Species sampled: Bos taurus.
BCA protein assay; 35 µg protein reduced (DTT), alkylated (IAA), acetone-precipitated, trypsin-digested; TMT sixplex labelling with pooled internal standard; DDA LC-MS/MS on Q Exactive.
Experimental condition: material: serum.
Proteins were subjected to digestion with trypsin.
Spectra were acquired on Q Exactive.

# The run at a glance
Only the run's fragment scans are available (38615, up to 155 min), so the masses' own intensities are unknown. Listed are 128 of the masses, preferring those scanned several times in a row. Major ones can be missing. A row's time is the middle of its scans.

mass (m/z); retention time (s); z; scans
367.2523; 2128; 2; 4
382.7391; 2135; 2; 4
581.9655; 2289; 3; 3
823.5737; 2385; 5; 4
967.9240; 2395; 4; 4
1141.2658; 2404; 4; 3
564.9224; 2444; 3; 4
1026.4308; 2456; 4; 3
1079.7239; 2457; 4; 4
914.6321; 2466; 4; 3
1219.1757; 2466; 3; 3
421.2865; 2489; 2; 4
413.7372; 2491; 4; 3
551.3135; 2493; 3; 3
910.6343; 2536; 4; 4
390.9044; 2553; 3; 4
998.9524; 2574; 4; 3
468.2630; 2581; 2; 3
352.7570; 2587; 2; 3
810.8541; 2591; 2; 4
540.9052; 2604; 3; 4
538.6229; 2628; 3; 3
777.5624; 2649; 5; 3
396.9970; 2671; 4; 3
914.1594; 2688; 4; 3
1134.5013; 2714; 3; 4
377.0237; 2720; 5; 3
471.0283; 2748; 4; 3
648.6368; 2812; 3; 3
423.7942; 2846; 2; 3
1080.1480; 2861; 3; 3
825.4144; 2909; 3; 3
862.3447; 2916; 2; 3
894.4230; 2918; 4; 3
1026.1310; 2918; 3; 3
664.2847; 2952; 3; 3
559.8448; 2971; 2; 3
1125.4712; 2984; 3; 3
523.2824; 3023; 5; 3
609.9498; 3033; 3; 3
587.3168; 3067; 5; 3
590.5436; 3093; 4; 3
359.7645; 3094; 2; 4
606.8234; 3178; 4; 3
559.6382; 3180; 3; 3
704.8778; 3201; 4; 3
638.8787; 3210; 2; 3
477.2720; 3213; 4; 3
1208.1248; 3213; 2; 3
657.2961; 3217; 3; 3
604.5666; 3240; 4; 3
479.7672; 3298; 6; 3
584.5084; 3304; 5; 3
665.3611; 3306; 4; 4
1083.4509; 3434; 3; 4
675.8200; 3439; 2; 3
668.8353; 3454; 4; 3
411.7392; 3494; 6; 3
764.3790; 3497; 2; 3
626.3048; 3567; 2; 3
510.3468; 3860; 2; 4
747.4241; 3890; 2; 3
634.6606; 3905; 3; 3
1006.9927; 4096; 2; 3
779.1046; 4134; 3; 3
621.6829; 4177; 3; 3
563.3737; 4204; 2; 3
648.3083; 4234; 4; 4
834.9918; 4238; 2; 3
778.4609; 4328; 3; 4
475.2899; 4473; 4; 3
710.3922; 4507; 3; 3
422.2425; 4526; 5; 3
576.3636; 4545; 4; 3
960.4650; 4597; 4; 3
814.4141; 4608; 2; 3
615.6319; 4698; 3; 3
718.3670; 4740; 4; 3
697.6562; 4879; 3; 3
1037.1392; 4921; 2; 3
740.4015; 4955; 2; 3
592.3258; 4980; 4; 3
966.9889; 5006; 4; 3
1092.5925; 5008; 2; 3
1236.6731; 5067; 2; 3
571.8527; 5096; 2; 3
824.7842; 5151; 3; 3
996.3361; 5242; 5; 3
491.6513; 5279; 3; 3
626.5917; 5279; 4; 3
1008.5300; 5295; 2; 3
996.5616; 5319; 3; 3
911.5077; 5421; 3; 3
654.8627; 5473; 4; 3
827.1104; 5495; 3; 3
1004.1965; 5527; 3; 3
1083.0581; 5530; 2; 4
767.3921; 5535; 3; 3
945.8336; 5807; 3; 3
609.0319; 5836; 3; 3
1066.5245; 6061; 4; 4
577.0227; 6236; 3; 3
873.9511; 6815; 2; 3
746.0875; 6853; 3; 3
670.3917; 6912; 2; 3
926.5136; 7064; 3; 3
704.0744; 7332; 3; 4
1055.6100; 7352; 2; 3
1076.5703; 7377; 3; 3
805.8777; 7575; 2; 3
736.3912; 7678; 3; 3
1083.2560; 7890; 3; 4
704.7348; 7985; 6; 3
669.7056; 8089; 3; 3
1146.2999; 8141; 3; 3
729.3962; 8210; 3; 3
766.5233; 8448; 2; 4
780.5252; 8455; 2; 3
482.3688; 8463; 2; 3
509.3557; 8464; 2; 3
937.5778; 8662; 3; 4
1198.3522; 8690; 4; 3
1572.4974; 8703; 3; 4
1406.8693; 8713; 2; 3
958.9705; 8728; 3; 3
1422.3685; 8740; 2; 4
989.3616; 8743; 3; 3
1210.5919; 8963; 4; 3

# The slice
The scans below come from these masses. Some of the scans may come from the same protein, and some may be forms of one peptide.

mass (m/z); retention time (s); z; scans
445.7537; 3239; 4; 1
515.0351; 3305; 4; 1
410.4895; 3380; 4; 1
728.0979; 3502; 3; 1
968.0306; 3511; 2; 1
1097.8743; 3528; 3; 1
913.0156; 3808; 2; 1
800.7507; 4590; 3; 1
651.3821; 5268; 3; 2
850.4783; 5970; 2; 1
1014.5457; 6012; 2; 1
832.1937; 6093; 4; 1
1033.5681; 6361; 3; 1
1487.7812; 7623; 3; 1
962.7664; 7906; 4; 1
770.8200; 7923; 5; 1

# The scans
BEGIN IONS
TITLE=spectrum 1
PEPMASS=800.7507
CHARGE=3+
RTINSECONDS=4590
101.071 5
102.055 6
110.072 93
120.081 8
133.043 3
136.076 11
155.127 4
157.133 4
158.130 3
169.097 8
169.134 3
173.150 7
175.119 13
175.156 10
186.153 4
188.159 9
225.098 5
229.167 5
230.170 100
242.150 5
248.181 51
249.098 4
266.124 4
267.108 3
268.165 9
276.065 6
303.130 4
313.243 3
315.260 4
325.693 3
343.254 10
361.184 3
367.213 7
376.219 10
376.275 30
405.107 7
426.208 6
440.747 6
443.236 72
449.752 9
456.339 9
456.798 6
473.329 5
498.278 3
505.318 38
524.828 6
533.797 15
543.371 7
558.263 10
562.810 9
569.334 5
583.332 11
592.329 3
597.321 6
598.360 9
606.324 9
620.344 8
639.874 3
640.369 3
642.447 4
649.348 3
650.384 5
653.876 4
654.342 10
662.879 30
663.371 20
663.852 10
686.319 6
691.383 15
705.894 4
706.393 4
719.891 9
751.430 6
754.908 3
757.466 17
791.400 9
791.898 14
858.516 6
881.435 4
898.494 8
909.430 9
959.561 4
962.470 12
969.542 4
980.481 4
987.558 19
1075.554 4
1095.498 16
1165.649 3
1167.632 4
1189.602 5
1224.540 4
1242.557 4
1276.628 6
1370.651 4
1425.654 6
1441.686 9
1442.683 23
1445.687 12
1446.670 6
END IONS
Labelled peaks: 175.119 is y1 | 443.236 is y4 | 558.263 is y5 | 686.319 is y6 | 962.470 is y8 | 1075.554 is y9 | 1189.602 is y10 | 1276.628 is y11 | 343.254 is b1 | 456.339 is b2 | 543.371 is b3 | 757.466 is b5 | 858.516 is b6 | 987.558 is b7 | 562.810 is b8++ | 606.324 is b9++ | 719.891 is b11++ | 426.208 is y4-NH3 | 969.542 is b7-H2O | 597.321 is b9-H2O++ | 654.342 is b10-H2O++ | 315.260 is a1 | 959.561 is a7 | 101.071 is imm Q | 102.055 is imm E | 110.072 is imm H | 136.076 is imm Y | 230.170 is tag ion
First choice: [TMT6plex]-LISVDTEHSNIYLQN[Deamidated]GPNR (near certain, 99%)
From: ferroxidase (CP, A0A3Q1NJB1)

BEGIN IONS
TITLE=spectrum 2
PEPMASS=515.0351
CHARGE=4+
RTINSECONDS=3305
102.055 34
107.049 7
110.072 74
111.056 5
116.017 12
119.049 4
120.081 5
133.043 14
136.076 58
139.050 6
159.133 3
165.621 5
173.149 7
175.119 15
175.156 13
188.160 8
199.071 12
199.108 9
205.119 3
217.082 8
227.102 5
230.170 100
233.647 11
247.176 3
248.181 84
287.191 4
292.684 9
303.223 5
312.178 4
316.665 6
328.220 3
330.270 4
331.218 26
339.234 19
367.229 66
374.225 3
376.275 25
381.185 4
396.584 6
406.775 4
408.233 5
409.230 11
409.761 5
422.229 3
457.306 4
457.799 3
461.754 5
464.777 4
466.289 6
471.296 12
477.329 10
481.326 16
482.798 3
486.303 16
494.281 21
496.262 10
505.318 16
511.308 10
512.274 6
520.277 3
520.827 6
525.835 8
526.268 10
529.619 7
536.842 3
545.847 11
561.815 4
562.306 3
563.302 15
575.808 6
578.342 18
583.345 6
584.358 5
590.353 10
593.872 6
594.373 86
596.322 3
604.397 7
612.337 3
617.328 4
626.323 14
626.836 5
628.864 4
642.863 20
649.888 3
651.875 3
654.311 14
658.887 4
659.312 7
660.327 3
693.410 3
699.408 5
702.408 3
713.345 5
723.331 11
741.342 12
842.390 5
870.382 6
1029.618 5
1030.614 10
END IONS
Labelled peaks: 376.275 is y1 | 505.318 is y2 | 481.326 is y4++ | 545.847 is y5++ | 594.373 is y6++ | 396.584 is y6+++ | 702.408 is y8++ | 331.218 is b1 | 494.281 is b2 | 654.311 is b3 | 741.342 is b4 | 870.382 is b5 | 536.842 is y5-H2O++ | 649.888 is y7-H2O++ | 693.410 is y8-H2O++ | 723.331 is b4-H2O | 303.223 is a1 | 466.289 is a2 | 713.345 is a4 | 842.390 is a5 | 584.358 is internal PEK[TMT6plex] | 102.055 is imm E | 133.043 is imm C(cam) | 136.076 is imm Y | 230.170 is tag ion
First choice: [TMT6plex]-TYC[Carbamidomethyl]SEPEK[TMT6plex]VEK[TMT6plex] (near certain, 99%)
From: ferroxidase (CP, A0A3Q1NJB1)

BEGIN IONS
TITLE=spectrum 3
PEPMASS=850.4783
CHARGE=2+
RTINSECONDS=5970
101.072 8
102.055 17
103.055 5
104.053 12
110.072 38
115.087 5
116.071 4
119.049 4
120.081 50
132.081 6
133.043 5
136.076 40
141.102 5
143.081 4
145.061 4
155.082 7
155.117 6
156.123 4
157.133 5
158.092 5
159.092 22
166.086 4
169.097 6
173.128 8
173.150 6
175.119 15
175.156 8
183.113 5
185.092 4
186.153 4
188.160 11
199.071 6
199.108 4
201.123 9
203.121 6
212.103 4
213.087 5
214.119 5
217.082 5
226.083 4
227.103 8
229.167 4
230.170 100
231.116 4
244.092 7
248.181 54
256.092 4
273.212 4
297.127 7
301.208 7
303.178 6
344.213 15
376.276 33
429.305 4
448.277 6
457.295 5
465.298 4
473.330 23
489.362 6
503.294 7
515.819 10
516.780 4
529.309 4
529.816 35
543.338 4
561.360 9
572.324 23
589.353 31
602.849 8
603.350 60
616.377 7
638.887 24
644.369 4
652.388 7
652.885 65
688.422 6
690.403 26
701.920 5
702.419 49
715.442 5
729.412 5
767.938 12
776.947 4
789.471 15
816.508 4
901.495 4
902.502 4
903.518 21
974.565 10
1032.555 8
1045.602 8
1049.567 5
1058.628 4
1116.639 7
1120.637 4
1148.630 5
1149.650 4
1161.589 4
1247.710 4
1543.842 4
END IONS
Labelled peaks: 166.086 is y1 | 297.127 is y2 | 344.213 is b1 | 457.295 is b2 | 572.324 is b3 | 1058.628 is b5 | 529.816 is b5++ | 603.350 is b6++ | 652.885 is b7++ | 702.419 is b8++ | 767.938 is b9++ | 644.369 is b7-NH3++ | 429.305 is a2 | 102.055 is imm E | 104.053 is imm M | 120.081 is imm F | 230.170 is tag ion
First choice: [TMT6plex]-NIDK[TMT6plex]EFVVMF (near certain, 99%)
From: ferroxidase (CP, A0A3Q1NJB1)

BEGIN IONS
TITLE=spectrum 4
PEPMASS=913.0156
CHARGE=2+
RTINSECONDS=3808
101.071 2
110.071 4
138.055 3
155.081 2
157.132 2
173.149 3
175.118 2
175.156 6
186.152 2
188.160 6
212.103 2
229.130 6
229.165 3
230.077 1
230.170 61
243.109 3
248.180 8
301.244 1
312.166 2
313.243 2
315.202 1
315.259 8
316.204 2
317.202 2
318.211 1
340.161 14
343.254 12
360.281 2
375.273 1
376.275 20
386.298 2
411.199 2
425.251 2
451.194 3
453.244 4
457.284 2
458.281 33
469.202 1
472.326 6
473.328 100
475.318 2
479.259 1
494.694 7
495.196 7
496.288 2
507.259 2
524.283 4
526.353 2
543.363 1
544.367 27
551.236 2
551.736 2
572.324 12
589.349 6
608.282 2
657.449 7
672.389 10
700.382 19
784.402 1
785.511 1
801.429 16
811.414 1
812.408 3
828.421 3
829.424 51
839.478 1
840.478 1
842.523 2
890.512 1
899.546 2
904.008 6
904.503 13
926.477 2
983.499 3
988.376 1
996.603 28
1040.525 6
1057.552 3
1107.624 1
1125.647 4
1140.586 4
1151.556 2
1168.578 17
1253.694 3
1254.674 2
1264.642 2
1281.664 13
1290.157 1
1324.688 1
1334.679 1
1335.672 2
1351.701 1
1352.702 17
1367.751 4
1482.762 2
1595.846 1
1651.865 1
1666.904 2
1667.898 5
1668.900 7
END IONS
Labelled peaks: 376.275 is y1 | 473.328 is y2 | 544.367 is y3 | 657.449 is y4 | 785.511 is y5 | 842.523 is y6 | 899.546 is y7 | 996.603 is y8 | 1125.647 is y9 | 1253.694 is y10 | 1367.751 is y11 | 1482.762 is y12 | 343.254 is b1 | 458.281 is b2 | 572.324 is b3 | 700.382 is b4 | 829.424 is b5 | 926.477 is b6 | 983.499 is b7 | 1040.525 is b8 | 1168.578 is b9 | 1281.664 is b10 | 1352.702 is b11 | 526.353 is y3-H2O | 811.414 is b5-H2O | 1151.556 is b9-NH3 | 1264.642 is b10-NH3 | 1334.679 is b11-H2O | 1335.672 is b11-NH3 | 315.259 is a1 | 672.389 is a4 | 801.429 is a5 | 1140.586 is a9 | 904.008 is p-H2O++ | 904.503 is p-NH3++ | 155.081 is internal PG | 212.103 is internal PGG | 230.077 is internal DN | 243.109 is internal NQ | 340.161 is internal PGGQ | 453.244 is internal PGGQI | 469.202 is internal NQEP | 524.283 is internal PGGQIA | 101.071 is imm Q | 230.170 is tag ion
First choice: [TMT6plex]-LDNQEPGGQIAPK[TMT6plex] (near certain, 99%)
From: Alpha-2-antiplasmin (SERPINF2, P28800)

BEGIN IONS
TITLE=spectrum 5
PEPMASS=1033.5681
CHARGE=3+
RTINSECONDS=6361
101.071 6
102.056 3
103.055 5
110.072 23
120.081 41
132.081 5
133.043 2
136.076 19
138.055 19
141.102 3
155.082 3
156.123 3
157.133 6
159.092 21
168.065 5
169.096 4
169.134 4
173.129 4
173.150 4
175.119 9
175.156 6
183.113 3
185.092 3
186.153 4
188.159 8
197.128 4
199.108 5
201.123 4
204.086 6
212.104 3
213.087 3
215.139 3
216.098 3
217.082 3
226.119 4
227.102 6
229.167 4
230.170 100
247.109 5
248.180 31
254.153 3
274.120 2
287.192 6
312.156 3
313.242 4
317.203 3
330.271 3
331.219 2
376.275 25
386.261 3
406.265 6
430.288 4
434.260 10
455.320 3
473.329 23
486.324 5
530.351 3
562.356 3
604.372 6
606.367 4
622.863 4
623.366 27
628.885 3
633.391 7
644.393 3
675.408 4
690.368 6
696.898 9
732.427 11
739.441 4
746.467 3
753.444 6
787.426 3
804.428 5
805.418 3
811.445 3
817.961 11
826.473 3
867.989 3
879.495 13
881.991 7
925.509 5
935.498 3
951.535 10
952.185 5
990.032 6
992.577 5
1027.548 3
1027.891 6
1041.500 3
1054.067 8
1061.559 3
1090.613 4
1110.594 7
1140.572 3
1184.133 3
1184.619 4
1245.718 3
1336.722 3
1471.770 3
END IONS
Labelled peaks: 247.109 is y2 | 604.372 is y3 | 675.408 is y4 | 732.427 is y5 | 879.495 is y6 | 992.577 is y7 | 1336.722 is y10 | 287.192 is b1 | 434.260 is b2 | 644.393 is b4 | 1245.718 is b7 | 623.366 is b7++ | 696.898 is b8++ | 753.444 is b9++ | 817.961 is b10++ | 881.991 is b11++ | 925.509 is b12++ | 990.032 is b13++ | 1054.067 is b14++ | 1110.594 is b15++ | 1184.133 is b16++ | 406.265 is a2 | 1027.548 is p-H2O+++ | 1027.891 is p-NH3+++ | 486.324 is internal GAK[TMT6plex] | 633.391 is internal FGAK[TMT6plex] | 101.071 is imm Q | 102.056 is imm E | 120.081 is imm F | 230.170 is tag ion
First choice: [TMT6plex]-GFPIK[TMT6plex]EDFLEQSEQLFGAK[TMT6plex]PM (near certain, 99%)
From: Alpha-2-antiplasmin (SERPINF2, P28800)

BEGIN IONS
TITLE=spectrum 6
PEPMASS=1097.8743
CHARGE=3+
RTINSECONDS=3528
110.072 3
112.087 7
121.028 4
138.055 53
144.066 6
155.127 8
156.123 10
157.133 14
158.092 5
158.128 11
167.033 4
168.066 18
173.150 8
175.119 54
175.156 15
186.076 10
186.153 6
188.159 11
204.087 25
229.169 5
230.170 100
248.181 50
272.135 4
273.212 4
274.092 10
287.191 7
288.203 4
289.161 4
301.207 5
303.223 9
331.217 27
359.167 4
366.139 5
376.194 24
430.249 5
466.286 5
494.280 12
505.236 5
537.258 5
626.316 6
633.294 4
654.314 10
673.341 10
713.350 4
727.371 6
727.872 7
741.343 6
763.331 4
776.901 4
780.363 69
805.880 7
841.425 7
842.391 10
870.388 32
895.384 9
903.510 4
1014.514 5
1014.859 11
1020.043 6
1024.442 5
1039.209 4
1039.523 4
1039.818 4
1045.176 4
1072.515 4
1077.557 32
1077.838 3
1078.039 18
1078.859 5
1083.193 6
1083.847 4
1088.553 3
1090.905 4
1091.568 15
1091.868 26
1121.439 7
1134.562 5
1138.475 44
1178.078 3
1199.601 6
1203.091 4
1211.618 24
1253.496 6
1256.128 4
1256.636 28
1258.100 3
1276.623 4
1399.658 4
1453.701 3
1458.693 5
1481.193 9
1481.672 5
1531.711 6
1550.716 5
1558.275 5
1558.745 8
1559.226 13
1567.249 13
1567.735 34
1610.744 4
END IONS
Relative to scan 2, this peptide measures about 1234.49 Da heavier. Shared peaks include that scan's b1, b2, b3, b4 and b5. Moved by the same mass, divided by the ion's charge: scan 2's y1 to 1610.744 (y11 here), y6++ to 1211.618 (y16++ here).
Labelled peaks: 175.119 is y1 | 289.161 is y2 | 376.194 is y3 | 505.236 is y4 | 633.294 is y5 | 780.363 is y6 | 895.384 is y7 | 1024.442 is y8 | 1138.475 is y9 | 1253.496 is y10 | 1610.744 is y11 | 805.880 is y11++ | 1211.618 is y16++ | 1399.658 is y19++ | 1481.193 is y20++ | 331.217 is b1 | 494.280 is b2 | 654.314 is b3 | 741.343 is b4 | 870.388 is b5 | 727.371 is b8++ | 776.901 is b9++ | 841.425 is b10++ | 1020.043 is b11++ | 1077.557 is b12++ | 1256.636 is b15++ | 1458.693 is b18++ | 1559.226 is b20++ | 158.092 is y1-NH3 | 272.135 is y2-NH3 | 359.167 is y3-NH3 | 763.331 is y6-NH3 | 1121.439 is y9-NH3 | 1203.091 is y16-NH3++ | 1550.716 is b20-NH3++ | 303.223 is a1 | 466.286 is a2 | 626.316 is a3 | 713.350 is a4 | 842.391 is a5 | 1091.868 is p-H2O+++ | 112.087 is imm R-NH3 | 230.170 is tag ion | 727.872 is b8++ isotope
First choice: [TMT6plex]-TYC[Carbamidomethyl]SEPEK[TMT6plex]VEK[TMT6plex]DNEDFQESNR (near certain, 99%)
From: ferroxidase (CP, A0A3Q1NJB1)

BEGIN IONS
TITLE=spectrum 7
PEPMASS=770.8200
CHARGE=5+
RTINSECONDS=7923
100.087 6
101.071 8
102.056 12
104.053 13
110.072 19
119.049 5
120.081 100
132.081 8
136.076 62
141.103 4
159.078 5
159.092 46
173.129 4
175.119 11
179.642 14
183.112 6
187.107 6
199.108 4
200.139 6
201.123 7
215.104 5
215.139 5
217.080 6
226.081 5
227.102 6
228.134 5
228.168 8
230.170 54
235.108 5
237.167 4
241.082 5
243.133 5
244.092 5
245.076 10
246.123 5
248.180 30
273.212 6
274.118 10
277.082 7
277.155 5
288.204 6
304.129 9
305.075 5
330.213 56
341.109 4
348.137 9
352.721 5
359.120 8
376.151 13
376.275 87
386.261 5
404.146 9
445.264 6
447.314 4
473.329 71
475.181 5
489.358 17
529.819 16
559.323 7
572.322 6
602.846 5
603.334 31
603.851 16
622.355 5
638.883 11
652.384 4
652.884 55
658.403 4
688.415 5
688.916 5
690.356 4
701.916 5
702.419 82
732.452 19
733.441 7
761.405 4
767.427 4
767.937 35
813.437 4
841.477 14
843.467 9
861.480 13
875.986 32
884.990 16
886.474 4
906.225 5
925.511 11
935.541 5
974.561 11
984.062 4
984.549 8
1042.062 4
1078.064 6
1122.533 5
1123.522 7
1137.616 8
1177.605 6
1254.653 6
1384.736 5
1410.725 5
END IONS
Labelled peaks: 376.275 is y1 | 489.358 is y2 | 732.452 is y4 | 861.480 is y5 | 974.561 is y6 | 1137.616 is y7 | 1410.725 is y9 | 572.322 is b3 | 529.819 is b5++ | 652.884 is b7++ | 702.419 is b8++ | 767.937 is b9++ | 841.477 is b10++ | 884.990 is b11++ | 984.062 is b13++ | 843.467 is y5-H2O | 875.986 is b11-H2O++ | 925.511 is b12-H2O++ | 1254.653 is b18-NH3++ | 173.129 is internal LS-CO | 183.112 is internal LS-H2O | 187.107 is internal SV | 200.139 is internal NL-CO | 201.123 is internal LS | 215.104 is internal VD | 215.139 is internal LE-CO | 217.080 is internal DE-CO | 226.081 is internal EN-H2O | 228.134 is internal NL | 235.108 is internal FS | 243.133 is internal LE | 244.092 is internal EN | 245.076 is internal DE | 246.123 is internal SW-CO | 274.118 is internal SW | 277.155 is internal YL | 341.109 is internal DEN-H2O | 359.120 is internal DEN | 733.441 is internal K[TMT6plex]EFV | 102.056 is imm E | 104.053 is imm M | 120.081 is imm F | 136.076 is imm Y | 159.092 is imm W | 230.170 is tag ion
First choice: [TMT6plex]-NIDK[TMT6plex]EFVVMFSVVDENLSWYLEENIK[TMT6plex] selected as M+2 (very likely, 95%); [TMT6plex]-NIDK[TMT6plex]EFVVMFSVVDEN[Deamidated]LSWYLEENIK[TMT6plex] selected as M+1 (long shot, 5%)
From: ferroxidase (CP, A0A3Q1NJB1)

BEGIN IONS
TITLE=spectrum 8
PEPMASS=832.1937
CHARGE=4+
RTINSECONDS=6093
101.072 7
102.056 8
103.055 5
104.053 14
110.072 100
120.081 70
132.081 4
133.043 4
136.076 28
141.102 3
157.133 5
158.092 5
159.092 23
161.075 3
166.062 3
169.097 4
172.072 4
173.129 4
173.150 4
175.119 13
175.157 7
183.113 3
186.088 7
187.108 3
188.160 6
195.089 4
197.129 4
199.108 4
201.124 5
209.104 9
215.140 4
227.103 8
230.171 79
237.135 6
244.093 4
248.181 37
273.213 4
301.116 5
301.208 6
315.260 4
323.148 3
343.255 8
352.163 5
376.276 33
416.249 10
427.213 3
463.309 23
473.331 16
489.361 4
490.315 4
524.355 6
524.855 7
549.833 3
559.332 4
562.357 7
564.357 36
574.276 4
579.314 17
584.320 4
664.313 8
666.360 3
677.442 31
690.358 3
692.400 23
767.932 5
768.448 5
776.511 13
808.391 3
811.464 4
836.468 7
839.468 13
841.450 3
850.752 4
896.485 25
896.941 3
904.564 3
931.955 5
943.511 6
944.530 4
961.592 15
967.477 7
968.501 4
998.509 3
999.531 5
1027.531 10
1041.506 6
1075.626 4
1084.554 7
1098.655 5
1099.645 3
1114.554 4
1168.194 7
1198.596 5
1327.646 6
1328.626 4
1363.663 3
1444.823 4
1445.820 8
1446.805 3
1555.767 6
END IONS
Labelled peaks: 376.276 is y1 | 463.309 is y2 | 564.357 is y3 | 677.442 is y4 | 776.511 is y5 | 904.564 is y6 | 961.592 is y7 | 1098.655 is y8 | 549.833 is y8++ | 767.932 is y12++ | 836.468 is y13++ | 943.511 is y15++ | 416.249 is b1 | 579.314 is b2 | 692.400 is b3 | 839.468 is b4 | 896.485 is b5 | 1027.531 is b6 | 1084.554 is b7 | 1198.596 is b8 | 1327.646 is b9 | 1555.767 is b11 | 931.955 is b14++ | 967.477 is b15++ | 1114.554 is b17++ | 850.752 is b20+++ | 1445.820 is y11-H2O | 1446.805 is y11-NH3 | 999.531 is a6 | 158.092 is internal GQ-CO | 172.072 is internal GN | 186.088 is internal GQ | 195.089 is internal HG | 197.129 is internal LT-H2O | 209.104 is internal HA | 215.140 is internal LT | 237.135 is internal VH | 244.093 is internal NE | 301.116 is internal GNE | 323.148 is internal HGQ | 352.163 is internal DVH | 427.213 is internal HAAF | 101.072 is imm Q | 102.056 is imm E | 104.053 is imm M | 110.072 is imm H | 120.081 is imm F | 136.076 is imm Y | 159.092 is imm W | 230.171 is tag ion
First choice: [TMT6plex]-WYLFGMGNEIDVHAAFFHGQVLTSK[TMT6plex] (very likely, 90%)
From: ferroxidase (CP, A0A3Q1NJB1)

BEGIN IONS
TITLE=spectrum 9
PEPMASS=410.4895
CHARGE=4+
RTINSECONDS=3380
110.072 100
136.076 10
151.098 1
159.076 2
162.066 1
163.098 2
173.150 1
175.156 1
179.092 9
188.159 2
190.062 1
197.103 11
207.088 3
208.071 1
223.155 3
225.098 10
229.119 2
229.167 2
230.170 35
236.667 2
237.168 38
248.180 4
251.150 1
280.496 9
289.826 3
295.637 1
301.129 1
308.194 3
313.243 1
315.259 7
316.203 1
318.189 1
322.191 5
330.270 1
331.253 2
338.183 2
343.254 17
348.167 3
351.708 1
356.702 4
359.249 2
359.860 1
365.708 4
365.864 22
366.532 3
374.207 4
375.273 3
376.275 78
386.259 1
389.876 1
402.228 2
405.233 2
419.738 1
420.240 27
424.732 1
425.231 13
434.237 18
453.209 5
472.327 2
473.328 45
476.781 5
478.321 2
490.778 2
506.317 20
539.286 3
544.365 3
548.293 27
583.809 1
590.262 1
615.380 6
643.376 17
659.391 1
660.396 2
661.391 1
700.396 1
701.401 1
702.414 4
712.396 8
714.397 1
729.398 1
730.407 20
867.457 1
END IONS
Labelled peaks: 376.275 is y1 | 473.328 is y2 | 237.168 is y2++ | 544.365 is y3 | 659.391 is y4 | 343.254 is b1 | 506.317 is b2 | 643.376 is b3 | 322.191 is b3++ | 730.407 is b4 | 365.708 is b4++ | 434.237 is b5++ | 289.826 is b5+++ | 490.778 is b6++ | 548.293 is b7++ | 365.864 is b7+++ | 583.809 is b8++ | 359.249 is y1-NH3 | 712.396 is b4-H2O | 356.702 is b4-H2O++ | 425.231 is b5-H2O++ | 539.286 is b7-H2O++ | 315.259 is a1 | 478.321 is a2 | 615.380 is a3 | 702.414 is a4 | 197.103 is internal HS-CO | 207.088 is internal HS-H2O | 223.155 is internal HI-CO | 225.098 is internal HS | 229.119 is internal ID | 251.150 is internal HI | 301.129 is internal YH | 338.183 is internal SHI | 453.209 is internal SHID | 110.072 is imm H | 136.076 is imm Y | 230.170 is tag ion
First choice: [TMT6plex]-IYHSHIDAPK[TMT6plex] (near certain, 99%)
From: ferroxidase (CP, A0A3Q1NJB1)

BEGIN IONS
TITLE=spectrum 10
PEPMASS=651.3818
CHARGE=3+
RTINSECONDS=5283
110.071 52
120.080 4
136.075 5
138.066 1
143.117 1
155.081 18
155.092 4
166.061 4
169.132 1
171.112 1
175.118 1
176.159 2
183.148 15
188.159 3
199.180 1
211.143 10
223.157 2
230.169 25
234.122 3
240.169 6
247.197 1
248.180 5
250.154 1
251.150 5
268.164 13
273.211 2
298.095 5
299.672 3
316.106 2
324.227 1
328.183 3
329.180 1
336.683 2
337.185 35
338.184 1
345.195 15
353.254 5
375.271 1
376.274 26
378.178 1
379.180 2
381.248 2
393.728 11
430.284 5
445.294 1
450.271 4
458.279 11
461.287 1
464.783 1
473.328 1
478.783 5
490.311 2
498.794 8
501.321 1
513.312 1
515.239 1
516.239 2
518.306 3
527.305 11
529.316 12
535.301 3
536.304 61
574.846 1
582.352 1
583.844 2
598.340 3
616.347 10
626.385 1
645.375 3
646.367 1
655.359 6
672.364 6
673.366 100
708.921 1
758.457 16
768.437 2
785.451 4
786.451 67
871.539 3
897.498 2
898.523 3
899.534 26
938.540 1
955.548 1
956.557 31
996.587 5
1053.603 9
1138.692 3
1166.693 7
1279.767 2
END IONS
Labelled peaks: 376.274 is y1 | 536.304 is y2 | 337.185 is y3++ | 393.728 is y4++ | 450.271 is y5++ | 996.587 is y6 | 498.794 is y6++ | 527.305 is y7++ | 583.844 is y8++ | 345.195 is b1 | 458.279 is b2 | 529.316 is b3 | 616.347 is b4 | 673.366 is b5 | 786.451 is b6 | 899.534 is b7 | 956.557 is b8 | 1053.603 is b9 | 1166.693 is b10 | 1279.767 is b11 | 708.921 is b12++ | 598.340 is b4-H2O | 655.359 is b5-H2O | 768.437 is b6-H2O | 938.540 is b8-H2O | 430.284 is a2 | 501.321 is a3 | 758.457 is a6 | 871.539 is a7 | 1138.692 is a10 | 645.375 is p-H2O+++ | 143.117 is internal GL-CO | 155.081 is internal GP | 171.112 is internal GL | 183.148 is internal PL-CO | 211.143 is internal PL | 223.157 is internal IH-CO | 251.150 is internal IH | 268.164 is internal IGP | 298.095 is internal HC[Carbamidomethyl] | 324.227 is internal PLI | 329.180 is internal IASG | 381.248 is internal LIGP | 461.287 is internal PLIH | 110.071 is imm H | 230.169 is tag ion
First choice: [TMT6plex]-DIASGLIGPLIHC[Carbamidomethyl]K[TMT6plex] (near certain, 99%)
From: ferroxidase (CP, A0A3Q1NJB1)

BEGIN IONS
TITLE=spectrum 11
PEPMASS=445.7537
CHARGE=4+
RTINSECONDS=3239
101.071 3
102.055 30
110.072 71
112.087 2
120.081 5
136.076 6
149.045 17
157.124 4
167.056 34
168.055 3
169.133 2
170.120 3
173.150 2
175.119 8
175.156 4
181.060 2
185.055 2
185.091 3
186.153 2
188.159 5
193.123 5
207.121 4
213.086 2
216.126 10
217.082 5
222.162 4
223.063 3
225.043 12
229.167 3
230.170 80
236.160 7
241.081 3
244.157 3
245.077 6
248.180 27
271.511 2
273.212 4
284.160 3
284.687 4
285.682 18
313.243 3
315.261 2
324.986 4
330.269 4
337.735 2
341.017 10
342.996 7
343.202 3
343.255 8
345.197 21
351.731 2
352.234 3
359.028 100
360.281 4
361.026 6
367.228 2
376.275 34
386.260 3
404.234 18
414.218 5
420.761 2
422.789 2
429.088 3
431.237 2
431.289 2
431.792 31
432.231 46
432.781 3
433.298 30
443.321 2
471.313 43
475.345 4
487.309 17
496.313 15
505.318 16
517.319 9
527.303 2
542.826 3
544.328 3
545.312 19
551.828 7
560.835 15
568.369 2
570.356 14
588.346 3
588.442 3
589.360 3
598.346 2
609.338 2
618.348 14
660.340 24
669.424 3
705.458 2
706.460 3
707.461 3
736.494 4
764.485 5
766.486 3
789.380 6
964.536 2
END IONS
Labelled peaks: 376.275 is y1 | 505.318 is y2 | 431.792 is y3++ | 496.313 is y4++ | 560.835 is y5++ | 618.348 is y6++ | 345.197 is b1 | 432.231 is b2 | 545.312 is b3 | 660.340 is b4 | 789.380 is b5 | 487.309 is y2-H2O | 244.157 is y2-H2O++ | 422.789 is y3-H2O++ | 551.828 is y5-H2O++ | 609.338 is y6-H2O++ | 414.218 is b2-H2O | 527.303 is b3-H2O | 404.234 is a2 | 517.319 is a3 | 102.055 is imm E | 230.170 is tag ion
First choice: [TMT6plex]-DSLDEEK[TMT6plex]EK[TMT6plex] (near certain, 99%)
From: ferroxidase (CP, A0A3Q1NJB1)

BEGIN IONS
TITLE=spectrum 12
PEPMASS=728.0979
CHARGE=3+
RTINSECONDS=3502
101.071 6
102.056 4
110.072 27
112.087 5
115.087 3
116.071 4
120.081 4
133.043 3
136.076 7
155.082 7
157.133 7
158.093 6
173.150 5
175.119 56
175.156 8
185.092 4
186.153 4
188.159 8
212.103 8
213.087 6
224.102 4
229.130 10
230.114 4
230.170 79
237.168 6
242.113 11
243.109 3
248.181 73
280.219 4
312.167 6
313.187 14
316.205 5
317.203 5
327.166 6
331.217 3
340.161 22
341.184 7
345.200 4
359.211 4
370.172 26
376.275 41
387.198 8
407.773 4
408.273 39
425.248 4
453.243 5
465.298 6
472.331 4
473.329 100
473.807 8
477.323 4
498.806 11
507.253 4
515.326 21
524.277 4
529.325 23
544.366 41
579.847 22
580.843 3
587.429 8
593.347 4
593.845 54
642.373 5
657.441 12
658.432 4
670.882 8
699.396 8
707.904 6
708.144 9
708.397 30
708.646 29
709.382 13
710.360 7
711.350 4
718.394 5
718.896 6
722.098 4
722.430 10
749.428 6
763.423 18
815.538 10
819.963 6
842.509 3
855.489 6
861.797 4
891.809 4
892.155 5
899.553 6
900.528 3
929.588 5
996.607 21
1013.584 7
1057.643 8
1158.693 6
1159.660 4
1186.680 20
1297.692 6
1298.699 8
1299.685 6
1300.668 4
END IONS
Against scan 4, the neutral mass is about 357.26 Da heavier. The peaks in common include that scan's y1, y2, y3, y7 and y8. Moved by the same mass: scan 4's b2 to 815.538 (b3 here), b3 to 929.588 (b4 here), b4 to 1057.643 (b5 here), b5 to 1186.680 (b6 here).
Labelled peaks: 376.275 is y1 | 473.329 is y2 | 237.168 is y2++ | 544.366 is y3 | 899.553 is y7 | 996.607 is y8 | 498.806 is y8++ | 587.429 is b1 | 815.538 is b3 | 408.273 is b3++ | 929.588 is b4 | 465.298 is b4++ | 1057.643 is b5 | 529.325 is b5++ | 1186.680 is b6 | 593.845 is b6++ | 642.373 is b7++ | 670.882 is b8++ | 699.396 is b9++ | 763.423 is b10++ | 819.963 is b11++ | 855.489 is b12++ | 1158.693 is a6 | 722.098 is p-H2O+++ | 722.430 is p-NH3+++ | 212.103 is internal PGG | 243.109 is internal GGQ | 313.187 is internal QIA | 340.161 is internal PGGQ | 453.243 is internal PGGQI | 101.071 is imm Q | 102.056 is imm E | 230.170 is tag ion
First choice: [TMT6plex]-K[TMT6plex]LDNQEPGGQIAPK[TMT6plex] (near certain, 99%)
From: Alpha-2-antiplasmin (SERPINF2, P28800)

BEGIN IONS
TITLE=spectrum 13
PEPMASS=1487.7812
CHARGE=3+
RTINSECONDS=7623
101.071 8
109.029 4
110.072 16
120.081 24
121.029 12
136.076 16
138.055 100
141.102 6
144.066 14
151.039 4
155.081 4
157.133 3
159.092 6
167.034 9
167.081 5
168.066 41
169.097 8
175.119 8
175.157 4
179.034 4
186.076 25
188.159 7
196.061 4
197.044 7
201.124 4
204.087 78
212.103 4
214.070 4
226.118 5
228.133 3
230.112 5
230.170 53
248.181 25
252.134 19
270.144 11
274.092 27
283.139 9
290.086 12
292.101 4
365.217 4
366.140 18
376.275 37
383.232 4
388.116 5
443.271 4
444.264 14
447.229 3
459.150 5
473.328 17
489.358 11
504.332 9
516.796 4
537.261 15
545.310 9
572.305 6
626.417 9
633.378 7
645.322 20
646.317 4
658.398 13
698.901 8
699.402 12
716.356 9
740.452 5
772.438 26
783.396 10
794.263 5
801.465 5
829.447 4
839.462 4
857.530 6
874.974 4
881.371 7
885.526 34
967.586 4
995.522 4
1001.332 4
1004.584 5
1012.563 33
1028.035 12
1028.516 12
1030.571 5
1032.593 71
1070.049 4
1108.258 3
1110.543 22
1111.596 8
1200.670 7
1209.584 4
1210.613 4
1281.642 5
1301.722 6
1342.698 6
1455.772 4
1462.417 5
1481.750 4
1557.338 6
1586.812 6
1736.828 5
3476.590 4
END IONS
Labelled peaks: 376.275 is y1 | 489.358 is y2 | 626.417 is y3 | 740.452 is y4 | 967.586 is y6 | 1342.698 is y9 | 1455.772 is y10 | 1586.812 is y11 | 1028.035 is y15++ | 444.264 is b2 | 545.310 is b3 | 658.398 is b4 | 772.438 is b5 | 885.526 is b6 | 1032.593 is b7 | 1200.670 is b9 | 1301.722 is b10 | 857.530 is a6 | 252.134 is internal PAT-H2O | 270.144 is internal PAT | 283.139 is internal PGQ | 645.322 is internal PATLFD | 101.071 is imm Q | 110.072 is imm H | 120.081 is imm F | 159.092 is imm W | 230.170 is tag ion
First choice: [TMT6plex]-VDTINLFPATLFDALMVAQNPGQWMLSC[Carbamidomethyl]QNLNHLK[TMT6plex] selected as M+3 (very likely, 90%)
From: ferroxidase (CP, A0A3Q1NJB1)

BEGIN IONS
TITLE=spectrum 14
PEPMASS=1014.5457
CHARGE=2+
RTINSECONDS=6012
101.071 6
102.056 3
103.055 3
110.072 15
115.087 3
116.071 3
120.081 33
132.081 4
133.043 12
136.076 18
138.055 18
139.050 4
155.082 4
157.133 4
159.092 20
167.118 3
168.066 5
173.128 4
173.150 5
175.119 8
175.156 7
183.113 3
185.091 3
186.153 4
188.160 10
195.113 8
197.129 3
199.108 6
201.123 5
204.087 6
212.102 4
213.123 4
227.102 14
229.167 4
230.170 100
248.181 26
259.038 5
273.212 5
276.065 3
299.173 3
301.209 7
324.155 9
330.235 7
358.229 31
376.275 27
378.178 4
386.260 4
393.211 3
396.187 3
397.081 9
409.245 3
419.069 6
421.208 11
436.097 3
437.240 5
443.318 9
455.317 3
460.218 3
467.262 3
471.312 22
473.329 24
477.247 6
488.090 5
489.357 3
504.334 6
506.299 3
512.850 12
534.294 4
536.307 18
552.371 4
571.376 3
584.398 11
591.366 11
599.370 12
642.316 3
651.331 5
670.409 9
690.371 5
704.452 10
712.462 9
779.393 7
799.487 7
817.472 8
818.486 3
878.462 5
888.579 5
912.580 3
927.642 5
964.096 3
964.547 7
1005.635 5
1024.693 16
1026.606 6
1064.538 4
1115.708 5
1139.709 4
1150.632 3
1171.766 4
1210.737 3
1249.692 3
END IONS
Labelled peaks: 376.275 is y1 | 536.307 is y2 | 651.331 is y3 | 779.393 is y4 | 878.462 is y5 | 1064.538 is y6 | 301.209 is b1 | 358.229 is b2 | 471.312 is b3 | 599.370 is b4 | 670.409 is b5 | 817.472 is b6 | 964.547 is b7 | 1150.632 is b8 | 1249.692 is b9 | 273.212 is a1 | 330.235 is a2 | 443.318 is a3 | 571.376 is a4 | 299.173 is internal GLQ | 101.071 is imm Q | 120.081 is imm F | 133.043 is imm C(cam) | 159.092 is imm W | 230.170 is tag ion
First choice: [TMT6plex]-AGLQAFFWVQDC[Carbamidomethyl]K[TMT6plex] (near certain, 99%)
From: ferroxidase (CP, A0A3Q1NJB1)

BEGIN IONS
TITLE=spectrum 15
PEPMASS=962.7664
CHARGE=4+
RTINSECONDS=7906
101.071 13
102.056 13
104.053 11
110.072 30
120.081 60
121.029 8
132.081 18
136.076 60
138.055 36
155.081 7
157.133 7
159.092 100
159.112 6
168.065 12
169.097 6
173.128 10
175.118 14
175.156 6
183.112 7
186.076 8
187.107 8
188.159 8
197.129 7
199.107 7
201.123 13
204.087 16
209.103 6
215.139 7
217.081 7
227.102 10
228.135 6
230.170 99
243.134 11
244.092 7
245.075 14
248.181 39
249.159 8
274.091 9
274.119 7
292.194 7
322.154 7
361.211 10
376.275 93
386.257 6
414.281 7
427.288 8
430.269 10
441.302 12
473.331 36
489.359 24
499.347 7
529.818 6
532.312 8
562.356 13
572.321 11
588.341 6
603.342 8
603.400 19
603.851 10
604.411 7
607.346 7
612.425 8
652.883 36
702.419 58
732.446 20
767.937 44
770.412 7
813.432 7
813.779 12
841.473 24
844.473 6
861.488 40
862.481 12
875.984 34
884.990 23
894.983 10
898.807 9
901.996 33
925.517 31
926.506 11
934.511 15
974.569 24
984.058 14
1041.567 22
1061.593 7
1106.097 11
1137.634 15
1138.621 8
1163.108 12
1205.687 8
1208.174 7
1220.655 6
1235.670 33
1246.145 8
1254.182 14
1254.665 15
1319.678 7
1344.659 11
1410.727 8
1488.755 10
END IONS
Relative to scan 3, this peptide measures about 2148.09 Da heavier. Shared peaks include scan 3's b3, b5++, b6++, b7++, b8++ and b9++.
Labelled peaks: 376.275 is y1 | 489.359 is y2 | 603.400 is y3 | 732.446 is y4 | 861.488 is y5 | 974.569 is y6 | 1137.634 is y7 | 1410.727 is y9 | 572.321 is b3 | 529.818 is b5++ | 1205.687 is b6 | 603.342 is b6++ | 652.883 is b7++ | 702.419 is b8++ | 767.937 is b9++ | 841.473 is b10++ | 884.990 is b11++ | 934.511 is b12++ | 984.058 is b13++ | 1041.567 is b14++ | 1106.097 is b15++ | 1163.108 is b16++ | 844.473 is y5-NH3 | 875.984 is b11-H2O++ | 925.517 is b12-H2O++ | 1254.182 is b18-H2O++ | 1254.665 is b18-NH3++ | 159.112 is internal SV-CO | 169.097 is internal SV-H2O | 173.128 is internal LS-CO | 183.112 is internal LS-H2O | 187.107 is internal SV | 201.123 is internal LS | 215.139 is internal LE-CO | 217.081 is internal DE-CO | 228.135 is internal NL | 243.134 is internal LE | 244.092 is internal EN | 245.075 is internal DE | 274.119 is internal SW | 102.056 is imm E | 104.053 is imm M | 120.081 is imm F | 136.076 is imm Y | 159.092 is imm W | 230.170 is tag ion
First choice: [TMT6plex]-NIDK[TMT6plex]EFVVMFSVVDENLSWYLEENIK[TMT6plex] (near certain, 99%)
From: ferroxidase (CP, A0A3Q1NJB1)

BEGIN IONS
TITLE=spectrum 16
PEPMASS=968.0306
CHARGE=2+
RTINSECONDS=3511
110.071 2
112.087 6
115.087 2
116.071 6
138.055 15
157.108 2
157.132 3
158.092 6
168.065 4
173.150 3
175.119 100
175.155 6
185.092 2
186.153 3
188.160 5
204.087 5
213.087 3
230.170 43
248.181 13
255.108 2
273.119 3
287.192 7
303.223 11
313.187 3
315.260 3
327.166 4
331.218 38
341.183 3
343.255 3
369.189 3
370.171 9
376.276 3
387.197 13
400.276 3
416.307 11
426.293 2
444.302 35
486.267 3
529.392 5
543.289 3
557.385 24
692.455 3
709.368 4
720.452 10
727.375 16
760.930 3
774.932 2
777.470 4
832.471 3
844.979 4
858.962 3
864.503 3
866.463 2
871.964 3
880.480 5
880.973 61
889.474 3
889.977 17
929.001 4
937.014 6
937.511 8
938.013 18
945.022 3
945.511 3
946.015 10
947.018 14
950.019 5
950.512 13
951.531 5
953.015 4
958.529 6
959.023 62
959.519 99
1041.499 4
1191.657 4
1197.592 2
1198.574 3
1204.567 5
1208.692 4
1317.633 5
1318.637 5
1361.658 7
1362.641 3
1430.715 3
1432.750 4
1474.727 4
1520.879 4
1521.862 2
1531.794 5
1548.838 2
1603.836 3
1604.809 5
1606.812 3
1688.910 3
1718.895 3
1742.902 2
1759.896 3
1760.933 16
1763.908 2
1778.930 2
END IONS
Labelled peaks: 175.119 is y1 | 387.197 is y3 | 486.267 is y4 | 543.289 is y5 | 727.375 is y7 | 331.218 is b1 | 444.302 is b2 | 557.385 is b3 | 720.452 is b4 | 777.470 is b5 | 864.503 is b6 | 1208.692 is b9 | 774.932 is b13++ | 1760.933 is b15 | 880.973 is b15++ | 157.108 is y1-H2O | 158.092 is y1-NH3 | 273.119 is y2-NH3 | 369.189 is y3-H2O | 370.171 is y3-NH3 | 709.368 is y7-H2O | 1197.592 is y12-H2O | 1198.574 is y12-NH3 | 1474.727 is y14-NH3 | 426.293 is b2-H2O | 1191.657 is b9-NH3 | 1432.750 is b12-NH3 | 871.964 is b15-H2O++ | 303.223 is a1 | 416.307 is a2 | 529.392 is a3 | 692.455 is a4 | 959.023 is p-H2O++ | 959.519 is p-NH3++ | 185.092 is internal PS | 213.087 is internal PD | 341.183 is internal PSGV | 112.087 is imm R-NH3 | 230.170 is tag ion
First choice: [TMT6plex]-TIIYGSTSRPSGVPDR (near certain, 99%)
From: Ig lamda chain variable region (A0A6B9SE37)

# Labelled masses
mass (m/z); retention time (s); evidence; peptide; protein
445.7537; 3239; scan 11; [TMT6plex]-DSLDEEK[TMT6plex]EK[TMT6plex]; ferroxidase (A0A3Q1NJB1)
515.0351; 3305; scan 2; [TMT6plex]-TYC[Carbamidomethyl]SEPEK[TMT6plex]VEK[TMT6plex]; ferroxidase (A0A3Q1NJB1)
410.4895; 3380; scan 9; [TMT6plex]-IYHSHIDAPK[TMT6plex]; ferroxidase (A0A3Q1NJB1)
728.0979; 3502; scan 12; [TMT6plex]-K[TMT6plex]LDNQEPGGQIAPK[TMT6plex]; SERPINF2
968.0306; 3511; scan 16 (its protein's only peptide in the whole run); [TMT6plex]-TIIYGSTSRPSGVPDR; Ig lamda chain variable region (A0A6B9SE37) (rests on one peptide)
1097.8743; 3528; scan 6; [TMT6plex]-TYC[Carbamidomethyl]SEPEK[TMT6plex]VEK[TMT6plex]DNEDFQESNR; ferroxidase (A0A3Q1NJB1)
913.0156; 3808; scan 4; [TMT6plex]-LDNQEPGGQIAPK[TMT6plex]; SERPINF2
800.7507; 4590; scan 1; [TMT6plex]-LISVDTEHSNIYLQN[Deamidated]GPNR; ferroxidase (A0A3Q1NJB1)
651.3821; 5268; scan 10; [TMT6plex]-DIASGLIGPLIHC[Carbamidomethyl]K[TMT6plex]; ferroxidase (A0A3Q1NJB1)
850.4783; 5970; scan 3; [TMT6plex]-NIDK[TMT6plex]EFVVMF; ferroxidase (A0A3Q1NJB1)
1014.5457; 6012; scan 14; [TMT6plex]-AGLQAFFWVQDC[Carbamidomethyl]K[TMT6plex]; ferroxidase (A0A3Q1NJB1)
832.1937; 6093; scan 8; [TMT6plex]-WYLFGMGNEIDVHAAFFHGQVLTSK[TMT6plex]; ferroxidase (A0A3Q1NJB1)
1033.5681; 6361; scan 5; [TMT6plex]-GFPIK[TMT6plex]EDFLEQSEQLFGAK[TMT6plex]PM; SERPINF2
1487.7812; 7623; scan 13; [TMT6plex]-VDTINLFPATLFDALMVAQNPGQWMLSC[Carbamidomethyl]QNLNHLK[TMT6plex] selected as M+3; ferroxidase (A0A3Q1NJB1)
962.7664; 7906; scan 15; [TMT6plex]-NIDK[TMT6plex]EFVVMFSVVDENLSWYLEENIK[TMT6plex]; ferroxidase (A0A3Q1NJB1)
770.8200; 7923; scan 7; [TMT6plex]-NIDK[TMT6plex]EFVVMFSVVDENLSWYLEENIK[TMT6plex] selected as M+2; ferroxidase (A0A3Q1NJB1)

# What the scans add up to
- Scans 1, 2, 3, 6, 7, 8, 9, 10, 11, 13, 14 and 15: 11 peptides of ferroxidase (CP, A0A3Q1NJB1). These scans cover residues 44-62, 178-201, 203-258, 283-307 and 311-358 of its 1060 residues.
- Scans 4, 5 and 12: 3 peptides of Alpha-2-antiplasmin (SERPINF2, P28800). These scans cover residues 52-65 and 172-192 of its 492 residues.